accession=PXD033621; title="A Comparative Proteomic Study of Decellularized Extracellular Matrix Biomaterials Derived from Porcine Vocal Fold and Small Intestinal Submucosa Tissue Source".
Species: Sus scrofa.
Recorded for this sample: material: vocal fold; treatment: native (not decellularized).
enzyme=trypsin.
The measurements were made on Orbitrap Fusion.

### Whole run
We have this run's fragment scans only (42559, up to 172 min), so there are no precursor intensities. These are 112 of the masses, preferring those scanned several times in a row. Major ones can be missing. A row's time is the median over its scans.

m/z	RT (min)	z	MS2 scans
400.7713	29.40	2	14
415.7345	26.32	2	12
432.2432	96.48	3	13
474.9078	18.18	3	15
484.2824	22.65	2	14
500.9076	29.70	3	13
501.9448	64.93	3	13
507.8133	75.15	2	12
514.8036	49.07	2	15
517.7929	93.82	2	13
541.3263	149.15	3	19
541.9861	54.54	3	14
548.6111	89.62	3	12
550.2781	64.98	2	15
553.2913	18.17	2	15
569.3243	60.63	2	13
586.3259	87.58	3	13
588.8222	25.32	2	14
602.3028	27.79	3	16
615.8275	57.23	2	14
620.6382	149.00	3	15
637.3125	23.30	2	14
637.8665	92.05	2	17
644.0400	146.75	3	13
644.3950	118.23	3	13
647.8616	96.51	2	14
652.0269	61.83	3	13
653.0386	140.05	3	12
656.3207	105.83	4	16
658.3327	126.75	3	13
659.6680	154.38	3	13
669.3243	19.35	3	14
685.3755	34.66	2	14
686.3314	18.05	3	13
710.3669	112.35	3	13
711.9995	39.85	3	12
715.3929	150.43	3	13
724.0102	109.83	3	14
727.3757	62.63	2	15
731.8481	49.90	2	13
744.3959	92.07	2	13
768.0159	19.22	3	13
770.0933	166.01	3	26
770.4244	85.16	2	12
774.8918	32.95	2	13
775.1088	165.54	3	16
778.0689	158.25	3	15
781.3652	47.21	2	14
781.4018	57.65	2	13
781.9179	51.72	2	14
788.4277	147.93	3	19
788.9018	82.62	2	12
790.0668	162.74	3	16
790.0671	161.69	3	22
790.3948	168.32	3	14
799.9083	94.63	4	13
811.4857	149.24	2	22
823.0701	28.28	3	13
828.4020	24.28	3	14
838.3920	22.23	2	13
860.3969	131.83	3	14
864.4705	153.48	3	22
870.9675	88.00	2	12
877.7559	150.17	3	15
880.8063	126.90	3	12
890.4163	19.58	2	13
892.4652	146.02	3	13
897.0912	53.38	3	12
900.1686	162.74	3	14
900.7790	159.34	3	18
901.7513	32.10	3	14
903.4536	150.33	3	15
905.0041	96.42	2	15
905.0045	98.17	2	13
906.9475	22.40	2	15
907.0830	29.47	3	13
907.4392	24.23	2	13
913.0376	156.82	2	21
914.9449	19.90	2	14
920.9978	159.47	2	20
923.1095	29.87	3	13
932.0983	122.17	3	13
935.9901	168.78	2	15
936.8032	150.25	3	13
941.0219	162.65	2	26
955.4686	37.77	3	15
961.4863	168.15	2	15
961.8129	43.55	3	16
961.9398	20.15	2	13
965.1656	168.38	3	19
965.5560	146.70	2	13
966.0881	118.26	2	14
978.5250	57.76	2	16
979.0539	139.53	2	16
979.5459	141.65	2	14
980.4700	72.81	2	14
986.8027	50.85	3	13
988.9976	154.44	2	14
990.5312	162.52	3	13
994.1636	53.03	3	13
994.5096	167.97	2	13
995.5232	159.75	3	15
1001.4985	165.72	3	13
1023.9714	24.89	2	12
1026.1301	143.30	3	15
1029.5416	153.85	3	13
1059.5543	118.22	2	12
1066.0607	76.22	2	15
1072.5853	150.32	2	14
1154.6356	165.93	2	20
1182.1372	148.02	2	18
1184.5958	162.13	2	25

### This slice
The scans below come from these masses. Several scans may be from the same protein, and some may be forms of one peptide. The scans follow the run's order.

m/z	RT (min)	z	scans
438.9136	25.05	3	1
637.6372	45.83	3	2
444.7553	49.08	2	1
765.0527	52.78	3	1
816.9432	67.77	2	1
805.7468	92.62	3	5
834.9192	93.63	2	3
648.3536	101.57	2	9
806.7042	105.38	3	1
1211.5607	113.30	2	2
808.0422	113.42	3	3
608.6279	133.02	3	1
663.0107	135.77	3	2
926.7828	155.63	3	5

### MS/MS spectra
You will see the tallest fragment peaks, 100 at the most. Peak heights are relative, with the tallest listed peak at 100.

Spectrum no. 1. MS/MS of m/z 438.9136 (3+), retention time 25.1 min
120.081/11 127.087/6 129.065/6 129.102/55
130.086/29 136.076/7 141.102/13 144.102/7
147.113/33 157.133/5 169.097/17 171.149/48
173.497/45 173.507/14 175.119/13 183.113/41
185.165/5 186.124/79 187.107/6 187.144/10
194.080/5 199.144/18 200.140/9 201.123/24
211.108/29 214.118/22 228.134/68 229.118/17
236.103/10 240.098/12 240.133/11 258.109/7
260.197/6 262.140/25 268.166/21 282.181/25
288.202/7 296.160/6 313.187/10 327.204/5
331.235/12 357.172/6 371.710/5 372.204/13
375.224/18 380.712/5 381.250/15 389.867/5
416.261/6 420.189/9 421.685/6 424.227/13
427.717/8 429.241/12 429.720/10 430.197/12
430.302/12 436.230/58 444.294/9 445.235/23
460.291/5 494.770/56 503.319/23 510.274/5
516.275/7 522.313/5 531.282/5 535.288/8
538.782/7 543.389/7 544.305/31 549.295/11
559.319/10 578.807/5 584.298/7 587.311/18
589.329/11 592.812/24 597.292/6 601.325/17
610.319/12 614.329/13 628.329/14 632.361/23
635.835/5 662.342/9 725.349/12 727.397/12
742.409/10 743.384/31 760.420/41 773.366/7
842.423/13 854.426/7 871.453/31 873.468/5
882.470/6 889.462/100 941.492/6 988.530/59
Interpretation: LNVVEQEKIDK
Est. probability: 0.99
Fragment assignments: [(129.10, "y1-H2O"), (130.09, "y1-NH3"), (147.11, "y1"), (171.15, "int VV-CO"), (186.12, "int NV-CO"), (199.14, "int VV"), (200.14, "a2"), (201.12, "int VE-CO"), (211.11, "b2-NH3"), (214.12, "int NV"), (228.13, "b2"), (229.12, "int VE"), (240.10, "int EQ-H2O"), (258.11, "int EQ"), (262.14, "y2"), (313.19, "int NVV"), (327.20, "b3"), (371.71, "y6-H2O²⁺"), (372.20, "y6-NH3²⁺"), (375.22, "y3"), (380.71, "y6²⁺"), (436.23, "y7-H2O²⁺"), (445.24, "y7²⁺"), (494.77, "y8²⁺"), (503.32, "y4"), (544.31, "y9²⁺"), (592.81, "y10-NH3²⁺"), (601.33, "y10²⁺"), (632.36, "y5"), (742.41, "y6-H2O"), (760.42, "y6"), (871.45, "y7-H2O"), (889.46, "y7"), (988.53, "y8")]

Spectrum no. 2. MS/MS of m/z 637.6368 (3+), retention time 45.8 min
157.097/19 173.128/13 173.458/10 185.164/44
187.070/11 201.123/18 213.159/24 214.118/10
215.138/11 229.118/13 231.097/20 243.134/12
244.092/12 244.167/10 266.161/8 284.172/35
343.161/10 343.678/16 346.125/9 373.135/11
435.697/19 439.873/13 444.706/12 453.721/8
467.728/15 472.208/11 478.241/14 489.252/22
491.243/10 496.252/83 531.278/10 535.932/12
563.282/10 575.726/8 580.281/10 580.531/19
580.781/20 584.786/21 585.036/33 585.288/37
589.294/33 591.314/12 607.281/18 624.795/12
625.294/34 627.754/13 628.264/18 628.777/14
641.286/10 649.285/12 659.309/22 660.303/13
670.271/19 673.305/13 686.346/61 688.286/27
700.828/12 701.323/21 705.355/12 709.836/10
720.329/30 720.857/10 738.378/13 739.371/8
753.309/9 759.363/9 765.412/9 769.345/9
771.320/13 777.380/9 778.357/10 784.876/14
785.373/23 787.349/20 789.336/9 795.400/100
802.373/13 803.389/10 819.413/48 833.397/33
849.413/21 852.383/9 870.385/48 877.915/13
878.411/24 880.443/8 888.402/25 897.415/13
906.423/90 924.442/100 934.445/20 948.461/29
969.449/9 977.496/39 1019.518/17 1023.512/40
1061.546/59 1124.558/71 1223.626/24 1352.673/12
Interpretation: VGGEESEVTVEGLEPDHK
Est. probability: 0.99
Fragment assignments: [(157.10, "b2"), (173.13, "int VT-CO"), (187.07, "int GE"), (201.12, "int VT"), (214.12, "b3"), (215.14, "int LE-CO"), (229.12, "int EV"), (243.13, "int LE"), (244.09, "int GGE"), (266.16, "y2-H2O"), (284.17, "y2"), (343.16, "b4"), (346.13, "int EES"), (373.14, "int GGEE"), (453.72, "y8-H2O²⁺"), (472.21, "b5"), (478.24, "y4-H2O"), (496.25, "y4"), (607.28, "y5-H2O"), (625.29, "y5"), (670.27, "b7-H2O"), (688.29, "b7"), (738.38, "y6"), (769.35, "b8-H2O"), (777.38, "y7-H2O"), (784.88, "y14²⁺"), (785.37, "y14²⁺+i"), (787.35, "b8"), (795.40, "y7"), (870.39, "b9-H2O"), (877.92, "y16²⁺"), (878.41, "y16²⁺+i"), (888.40, "b9"), (897.42, "y17-H2O²⁺"), (906.42, "y17²⁺"), (924.44, "y8"), (969.45, "b10-H2O"), (1023.51, "y9"), (1124.56, "y10"), (1223.63, "y11"), (1352.67, "y12")]

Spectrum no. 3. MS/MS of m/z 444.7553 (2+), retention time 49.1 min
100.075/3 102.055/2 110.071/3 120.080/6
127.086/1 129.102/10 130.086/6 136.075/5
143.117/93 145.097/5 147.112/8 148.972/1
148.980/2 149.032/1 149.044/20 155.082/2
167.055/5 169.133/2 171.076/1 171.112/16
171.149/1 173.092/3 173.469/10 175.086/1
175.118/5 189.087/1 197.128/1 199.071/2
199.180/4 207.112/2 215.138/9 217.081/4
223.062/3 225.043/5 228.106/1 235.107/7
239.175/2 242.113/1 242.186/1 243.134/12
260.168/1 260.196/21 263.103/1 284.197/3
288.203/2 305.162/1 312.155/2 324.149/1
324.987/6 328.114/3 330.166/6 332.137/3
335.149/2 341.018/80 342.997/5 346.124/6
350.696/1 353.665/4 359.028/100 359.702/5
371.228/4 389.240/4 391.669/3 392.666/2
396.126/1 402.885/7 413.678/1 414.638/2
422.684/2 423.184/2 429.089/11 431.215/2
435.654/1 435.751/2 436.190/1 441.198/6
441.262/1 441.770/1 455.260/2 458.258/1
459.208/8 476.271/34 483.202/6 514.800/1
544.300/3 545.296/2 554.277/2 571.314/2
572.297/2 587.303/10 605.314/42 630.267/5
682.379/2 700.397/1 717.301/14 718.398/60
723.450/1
Interpretation: GLLESELK
Est. probability: 0.95
Fragment assignments: [(102.06, "imm(E)"), (129.10, "y1-H2O"), (130.09, "y1-NH3"), (143.12, "a2"), (147.11, "y1"), (171.11, "b2"), (189.09, "int ES-CO"), (199.07, "int ES-H2O"), (215.14, "int LE-CO"), (217.08, "int ES"), (242.19, "y2-H2O"), (243.13, "int LE"), (260.20, "y2"), (284.20, "b3"), (312.16, "int LES-H2O"), (328.11, "int ESE-H2O"), (330.17, "int LES"), (346.12, "int ESE"), (350.70, "y6-H2O²⁺"), (359.70, "y6²⁺"), (371.23, "y3-H2O"), (389.24, "y3"), (435.75, "precursor-H2O²⁺"), (458.26, "y4-H2O"), (459.21, "int LESE"), (476.27, "y4"), (587.30, "y5-H2O"), (605.31, "y5"), (718.40, "y6")]

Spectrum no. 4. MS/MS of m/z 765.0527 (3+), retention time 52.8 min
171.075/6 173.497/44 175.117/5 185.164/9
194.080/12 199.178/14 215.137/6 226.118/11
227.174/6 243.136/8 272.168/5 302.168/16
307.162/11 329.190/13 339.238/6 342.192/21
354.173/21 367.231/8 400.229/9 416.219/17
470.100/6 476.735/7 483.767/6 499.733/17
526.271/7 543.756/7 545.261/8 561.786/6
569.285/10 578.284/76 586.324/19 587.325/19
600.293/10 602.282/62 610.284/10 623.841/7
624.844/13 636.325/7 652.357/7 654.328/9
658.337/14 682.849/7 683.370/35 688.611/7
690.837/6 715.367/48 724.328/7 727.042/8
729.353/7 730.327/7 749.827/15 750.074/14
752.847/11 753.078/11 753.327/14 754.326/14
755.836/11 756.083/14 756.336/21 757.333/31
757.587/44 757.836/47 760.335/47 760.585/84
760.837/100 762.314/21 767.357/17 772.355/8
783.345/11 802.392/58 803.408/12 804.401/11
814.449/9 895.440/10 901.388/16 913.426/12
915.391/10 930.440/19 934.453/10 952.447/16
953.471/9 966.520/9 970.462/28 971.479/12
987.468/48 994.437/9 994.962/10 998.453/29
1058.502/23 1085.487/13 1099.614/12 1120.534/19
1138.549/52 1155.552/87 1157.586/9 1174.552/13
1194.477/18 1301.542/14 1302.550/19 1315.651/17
Interpretation: LGPVSAEGTTGPAPAGQSLGESGPR
Est. probability: 0.99
Fragment assignments: [(175.12, "y1"), (226.12, "int GPA"), (272.17, "y2"), (329.19, "y3"), (339.24, "a4"), (354.17, "int PAGQ"), (367.23, "b4"), (416.22, "y4"), (545.26, "y5"), (569.29, "y12-H2O²⁺"), (578.28, "y12²⁺"), (602.28, "y6"), (636.33, "b7-H2O"), (654.33, "b7"), (690.84, "y15²⁺"), (715.37, "y7"), (802.39, "y8"), (895.44, "b10-H2O"), (913.43, "y9-NH3"), (930.44, "y9"), (952.45, "b11-H2O"), (970.46, "y10-NH3"), (987.47, "y10"), (1058.50, "y11"), (1120.53, "b13-H2O"), (1138.55, "y12-NH3"), (1155.55, "y12")]

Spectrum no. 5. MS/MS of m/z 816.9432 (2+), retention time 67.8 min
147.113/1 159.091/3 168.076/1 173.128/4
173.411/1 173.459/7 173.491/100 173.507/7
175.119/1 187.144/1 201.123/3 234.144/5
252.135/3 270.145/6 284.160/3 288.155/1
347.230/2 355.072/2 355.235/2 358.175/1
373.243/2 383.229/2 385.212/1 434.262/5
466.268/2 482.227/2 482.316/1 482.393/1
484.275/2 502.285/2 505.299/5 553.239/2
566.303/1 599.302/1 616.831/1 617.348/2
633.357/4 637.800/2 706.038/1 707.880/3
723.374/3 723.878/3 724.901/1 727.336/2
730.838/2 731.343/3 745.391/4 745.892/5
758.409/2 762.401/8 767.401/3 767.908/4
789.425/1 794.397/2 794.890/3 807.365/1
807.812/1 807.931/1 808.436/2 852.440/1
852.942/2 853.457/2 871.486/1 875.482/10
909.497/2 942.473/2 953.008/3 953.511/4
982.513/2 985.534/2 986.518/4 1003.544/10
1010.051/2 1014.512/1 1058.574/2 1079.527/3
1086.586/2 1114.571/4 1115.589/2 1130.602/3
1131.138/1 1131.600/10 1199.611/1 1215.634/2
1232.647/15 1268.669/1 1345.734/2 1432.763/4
Interpretation: VTSLTQQLEQASISK
Est. probability: 0.99
Fragment assignments: [(147.11, "y1"), (173.13, "a2"), (201.12, "b2"), (234.14, "y2"), (270.15, "b3-H2O"), (288.16, "b3"), (347.23, "y3"), (358.18, "int TQQ"), (383.23, "b4-H2O"), (434.26, "y4"), (484.28, "b5-H2O"), (502.29, "b5"), (505.30, "y5"), (566.30, "y10²⁺"), (616.83, "y11²⁺"), (633.36, "y6"), (707.88, "y13-H2O²⁺"), (758.41, "b7"), (762.40, "y7"), (767.40, "y14²⁺"), (767.91, "y14²⁺+i"), (807.93, "precursor-H2O²⁺"), (808.44, "precursor-NH3²⁺"), (871.49, "b8"), (875.48, "y8"), (982.51, "b9-H2O"), (985.53, "y9-H2O"), (986.52, "y9-NH3"), (1003.54, "y9"), (1114.57, "y10-NH3"), (1131.60, "y10"), (1199.61, "b11"), (1215.63, "y11-NH3"), (1232.65, "y11"), (1345.73, "y12"), (1432.76, "y13")]

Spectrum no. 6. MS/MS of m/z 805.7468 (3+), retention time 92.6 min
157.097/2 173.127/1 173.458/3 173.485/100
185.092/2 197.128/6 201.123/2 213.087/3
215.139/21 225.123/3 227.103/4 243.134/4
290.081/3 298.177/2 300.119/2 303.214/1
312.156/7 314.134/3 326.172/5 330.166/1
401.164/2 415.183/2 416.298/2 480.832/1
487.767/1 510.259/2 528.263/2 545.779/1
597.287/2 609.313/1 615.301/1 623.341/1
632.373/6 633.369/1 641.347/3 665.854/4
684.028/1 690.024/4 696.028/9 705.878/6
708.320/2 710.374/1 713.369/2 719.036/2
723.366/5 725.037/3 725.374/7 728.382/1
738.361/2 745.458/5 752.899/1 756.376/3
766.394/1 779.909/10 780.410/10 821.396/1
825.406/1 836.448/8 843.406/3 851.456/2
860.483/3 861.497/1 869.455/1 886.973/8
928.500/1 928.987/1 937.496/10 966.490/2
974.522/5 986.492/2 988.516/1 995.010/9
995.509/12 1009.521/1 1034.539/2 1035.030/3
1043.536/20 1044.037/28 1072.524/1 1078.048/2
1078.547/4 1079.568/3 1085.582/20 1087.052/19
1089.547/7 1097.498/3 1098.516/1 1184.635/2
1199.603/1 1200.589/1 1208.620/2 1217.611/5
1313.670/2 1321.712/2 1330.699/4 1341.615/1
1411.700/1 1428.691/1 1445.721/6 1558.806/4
Interpretation: unknown

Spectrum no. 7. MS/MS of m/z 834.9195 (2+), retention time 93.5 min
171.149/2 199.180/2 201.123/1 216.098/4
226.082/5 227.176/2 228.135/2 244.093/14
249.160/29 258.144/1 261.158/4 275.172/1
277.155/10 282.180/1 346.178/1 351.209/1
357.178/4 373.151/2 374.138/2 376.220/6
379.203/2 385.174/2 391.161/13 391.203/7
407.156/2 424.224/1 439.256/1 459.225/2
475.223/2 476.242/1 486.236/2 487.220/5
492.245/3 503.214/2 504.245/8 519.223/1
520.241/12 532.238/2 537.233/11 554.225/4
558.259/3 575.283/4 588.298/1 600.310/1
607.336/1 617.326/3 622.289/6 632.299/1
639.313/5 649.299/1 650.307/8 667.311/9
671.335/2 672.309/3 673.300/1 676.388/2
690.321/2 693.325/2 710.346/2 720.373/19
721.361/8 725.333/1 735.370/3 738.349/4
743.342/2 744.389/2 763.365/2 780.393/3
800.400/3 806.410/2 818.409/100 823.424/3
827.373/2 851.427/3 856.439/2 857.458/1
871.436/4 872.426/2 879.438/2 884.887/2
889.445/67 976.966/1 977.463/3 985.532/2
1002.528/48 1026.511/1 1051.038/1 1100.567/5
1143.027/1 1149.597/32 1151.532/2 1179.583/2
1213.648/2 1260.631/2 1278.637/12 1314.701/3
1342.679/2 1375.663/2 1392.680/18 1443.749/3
Interpretation: YINEFLAPALC(cm)TQK
Est. probability: 0.99
Fragment assignments: [(216.10, "int NE-CO"), (226.08, "int NE-H2O"), (228.14, "int IN"), (244.09, "int NE"), (249.16, "a2"), (258.14, "y2-NH3"), (261.16, "int FL"), (275.17, "y2"), (277.16, "b2"), (282.18, "int LAP"), (357.18, "int INE"), (373.15, "int NEF-H2O"), (376.22, "y3"), (391.16, "int NEF"), (492.25, "a4"), (503.21, "b4-NH3"), (504.25, "int INEF"), (519.22, "y4-H2O"), (520.24, "b4"), (537.23, "y4"), (639.31, "a5"), (649.30, "b5-H2O"), (667.31, "b5"), (721.36, "y6"), (744.39, "y13-H2O²⁺"), (763.37, "b6-NH3"), (780.39, "b6"), (800.40, "y7-H2O"), (818.41, "y7"), (851.43, "b7"), (871.44, "y8-H2O"), (872.43, "y8-NH3"), (889.45, "y8"), (1002.53, "y9"), (1149.60, "y10"), (1260.63, "y11-H2O"), (1278.64, "y11"), (1375.66, "y12-NH3"), (1392.68, "y12")]

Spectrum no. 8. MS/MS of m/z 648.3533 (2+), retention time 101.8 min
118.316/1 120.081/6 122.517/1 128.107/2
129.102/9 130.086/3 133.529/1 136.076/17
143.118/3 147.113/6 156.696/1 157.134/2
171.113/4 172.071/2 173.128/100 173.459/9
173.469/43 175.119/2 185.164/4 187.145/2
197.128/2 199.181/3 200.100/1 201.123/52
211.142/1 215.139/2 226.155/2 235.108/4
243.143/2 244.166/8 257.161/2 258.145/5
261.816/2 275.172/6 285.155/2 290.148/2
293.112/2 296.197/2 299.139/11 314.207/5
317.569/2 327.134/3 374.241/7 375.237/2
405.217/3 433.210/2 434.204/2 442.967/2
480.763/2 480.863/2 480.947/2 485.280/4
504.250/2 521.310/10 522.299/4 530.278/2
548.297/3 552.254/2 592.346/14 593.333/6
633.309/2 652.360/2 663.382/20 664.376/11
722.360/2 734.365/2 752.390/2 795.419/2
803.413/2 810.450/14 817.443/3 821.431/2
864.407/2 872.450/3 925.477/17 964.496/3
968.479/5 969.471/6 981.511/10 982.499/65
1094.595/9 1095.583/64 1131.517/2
Interpretation: no reliable match

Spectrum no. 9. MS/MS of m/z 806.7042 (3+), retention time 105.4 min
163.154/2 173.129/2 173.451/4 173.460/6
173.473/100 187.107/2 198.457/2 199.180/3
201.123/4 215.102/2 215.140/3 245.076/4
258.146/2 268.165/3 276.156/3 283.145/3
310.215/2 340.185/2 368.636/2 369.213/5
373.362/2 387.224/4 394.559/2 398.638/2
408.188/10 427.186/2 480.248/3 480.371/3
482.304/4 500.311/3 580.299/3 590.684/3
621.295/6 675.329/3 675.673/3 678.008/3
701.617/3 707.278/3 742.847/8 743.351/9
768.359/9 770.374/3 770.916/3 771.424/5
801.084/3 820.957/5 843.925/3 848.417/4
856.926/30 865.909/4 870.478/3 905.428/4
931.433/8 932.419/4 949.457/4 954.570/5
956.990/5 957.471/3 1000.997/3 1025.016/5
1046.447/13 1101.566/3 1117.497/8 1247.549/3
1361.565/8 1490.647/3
Interpretation: ATLTITGAQAEDEADYFC(cm)ALEK
Est. probability: 0.90
Fragment assignments: [(258.15, "y2-H2O"), (268.17, "b3-H2O"), (276.16, "y2"), (369.21, "b4-H2O"), (387.22, "b4"), (482.30, "b5-H2O"), (500.31, "b5"), (621.30, "y5"), (768.36, "y6"), (931.43, "y7"), (1046.45, "y8"), (1117.50, "y9"), (1361.57, "y11")]

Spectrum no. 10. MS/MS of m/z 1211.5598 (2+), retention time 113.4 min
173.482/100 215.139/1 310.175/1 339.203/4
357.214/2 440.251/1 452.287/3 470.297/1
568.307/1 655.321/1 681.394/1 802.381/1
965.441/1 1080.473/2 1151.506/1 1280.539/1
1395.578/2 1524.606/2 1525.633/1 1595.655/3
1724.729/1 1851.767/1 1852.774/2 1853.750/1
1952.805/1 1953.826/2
Interpretation: AALTITGAQAEDEADYFC(cm)ALYK
Est. probability: 0.99
Fragment assignments: [(310.18, "y2"), (339.20, "b4-H2O"), (357.21, "b4"), (452.29, "b5-H2O"), (470.30, "b5"), (655.32, "y5"), (681.39, "b8-H2O"), (802.38, "y6"), (965.44, "y7"), (1080.47, "y8"), (1151.51, "y9"), (1280.54, "y10"), (1395.58, "y11"), (1524.61, "y12"), (1595.66, "y13"), (1851.77, "y16"), (1852.77, "y16+i"), (1952.81, "y17")]

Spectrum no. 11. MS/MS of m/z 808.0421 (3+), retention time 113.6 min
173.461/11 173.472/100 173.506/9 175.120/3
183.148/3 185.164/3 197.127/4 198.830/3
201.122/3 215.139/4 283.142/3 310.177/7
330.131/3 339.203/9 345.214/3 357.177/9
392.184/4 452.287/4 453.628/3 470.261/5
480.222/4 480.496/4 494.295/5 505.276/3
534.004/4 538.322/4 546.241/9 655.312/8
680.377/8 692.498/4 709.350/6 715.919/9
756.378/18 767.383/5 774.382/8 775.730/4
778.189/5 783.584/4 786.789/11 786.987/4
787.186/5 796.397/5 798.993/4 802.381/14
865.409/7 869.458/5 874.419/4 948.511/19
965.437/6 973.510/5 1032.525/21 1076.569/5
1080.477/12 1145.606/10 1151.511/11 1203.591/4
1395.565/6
The same neutral mass as scan 10, in a different charge state and at about the same time. The peaks in common include that scan's y2, y5, y6, y7, y8, y9 and y11.
Interpretation: AALTITGAQAEDEADYFC(cm)ALYK
Est. probability: 0.90
Fragment assignments: [(310.18, "y2"), (339.20, "b4-H2O"), (452.29, "b5-H2O"), (494.30, "y4"), (655.31, "y5"), (802.38, "y6"), (965.44, "y7"), (1080.48, "y8"), (1151.51, "y9"), (1395.57, "y11")]

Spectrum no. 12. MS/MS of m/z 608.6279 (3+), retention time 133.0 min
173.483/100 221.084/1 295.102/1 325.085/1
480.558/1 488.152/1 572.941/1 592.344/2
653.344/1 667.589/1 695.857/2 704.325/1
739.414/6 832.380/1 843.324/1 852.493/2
Interpretation: YC(cm)YLQNEIFGLFQK
Est. probability: 0.90
Fragment assignments: [(325.09, "b2"), (488.15, "b3"), (592.34, "y5"), (739.41, "y6"), (843.32, "b6"), (852.49, "y7")]

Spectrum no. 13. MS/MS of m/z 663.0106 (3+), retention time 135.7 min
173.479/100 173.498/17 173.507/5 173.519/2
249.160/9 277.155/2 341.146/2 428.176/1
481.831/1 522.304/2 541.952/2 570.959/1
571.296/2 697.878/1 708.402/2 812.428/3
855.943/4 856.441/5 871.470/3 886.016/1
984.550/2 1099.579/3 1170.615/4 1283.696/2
Interpretation: YISPDQLADLYK(cm)SFIR
Est. probability: 0.75
Fragment assignments: [(249.16, "a2"), (277.16, "b2"), (341.15, "int PDQ"), (428.18, "int SPDQ"), (522.30, "y4"), (541.95, "y13³⁺"), (570.96, "y14³⁺"), (571.30, "y14³⁺+i"), (697.88, "y11-NH3²⁺"), (708.40, "y5"), (812.43, "y13²⁺"), (855.94, "y14²⁺"), (856.44, "y14²⁺+i"), (871.47, "y6"), (984.55, "y7"), (1099.58, "y8"), (1170.62, "y9"), (1283.70, "y10")]

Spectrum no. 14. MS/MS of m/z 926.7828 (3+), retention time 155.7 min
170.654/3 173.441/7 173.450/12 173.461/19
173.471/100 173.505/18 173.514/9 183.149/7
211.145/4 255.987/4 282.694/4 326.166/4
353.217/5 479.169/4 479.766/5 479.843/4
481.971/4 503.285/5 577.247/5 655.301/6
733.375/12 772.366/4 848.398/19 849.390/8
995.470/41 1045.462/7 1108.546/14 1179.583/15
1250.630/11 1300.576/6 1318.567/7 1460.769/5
Interpretation: SSSLSDPLEEWSPIAAIFDTENLEK
Est. probability: 0.90
Fragment assignments: [(353.22, "int PIAA"), (503.29, "y4"), (577.25, "b6"), (733.38, "y6"), (848.40, "y7"), (995.47, "y8"), (1045.46, "b10"), (1108.55, "y9"), (1179.58, "y10"), (1250.63, "y11"), (1300.58, "b12-H2O"), (1318.57, "b12"), (1460.77, "y13")]

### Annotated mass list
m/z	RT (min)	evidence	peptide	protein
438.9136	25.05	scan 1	LNVVEQEKIDK	phosphopyruvate hydratase (A0A4X1W8R1)
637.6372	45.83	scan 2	VGGEESEVTVEGLEPDHK	TNXB
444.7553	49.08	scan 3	GLLESELK	LMCD1
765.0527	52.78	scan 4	LGPVSAEGTTGPAPAGQSLGESGPR	TNXB
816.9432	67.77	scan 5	VTSLTQQLEQASISK	Desmoplakin (A0A480EUM4)
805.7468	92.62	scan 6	not assigned	-
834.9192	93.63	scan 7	YINEFLAPALC(cm)TQK	phosphopyruvate hydratase (A0A4X1W8R1)
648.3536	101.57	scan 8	not assigned	-
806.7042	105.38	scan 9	ATLTITGAQAEDEADYFC(cm)ALEK	a variant or close relative of Ig-like domain-containing protein (A0A8D0NS20)
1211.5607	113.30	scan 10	AALTITGAQAEDEADYFC(cm)ALYK	a variant or close relative of Ig-like domain-containing protein (A0A8D0NS20)
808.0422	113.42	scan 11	AALTITGAQAEDEADYFC(cm)ALYK	a variant or close relative of Ig-like domain-containing protein (A0A8D0NS20)
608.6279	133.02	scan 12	YC(cm)YLQNEIFGLFQK	Desmoplakin (A0A480EUM4)
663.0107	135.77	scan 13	YISPDQLADLYK(cm)SFIR (uncertain)	phosphopyruvate hydratase (A0A4X1W8R1), if the peptide is right
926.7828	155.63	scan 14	SSSLSDPLEEWSPIAAIFDTENLEK	Desmoplakin (A0A480EUM4)

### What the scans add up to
- Scans 1 and 7: 2 peptides of phosphopyruvate hydratase (A0A4X1W8R1). These scans cover residues 223-247 of its 589 residues. Scan 13 may belong here too.
- Scans 2 and 4: 2 peptides of Tenascin XB (TNXB, A0A8D0Q1S3). These scans cover residues 2884-2901 and 3526-3550 of its 4137 residues.
- Scans 5, 12 and 14: 3 peptides of Desmoplakin (A0A480EUM4). These scans cover residues 748-761, 1621-1635 and 2620-2644 of its 2885 residues.
- Scans 9, 10 and 11: 2 peptides of Ig-like domain-containing protein (A0A8D0NS20) or of its close relatives.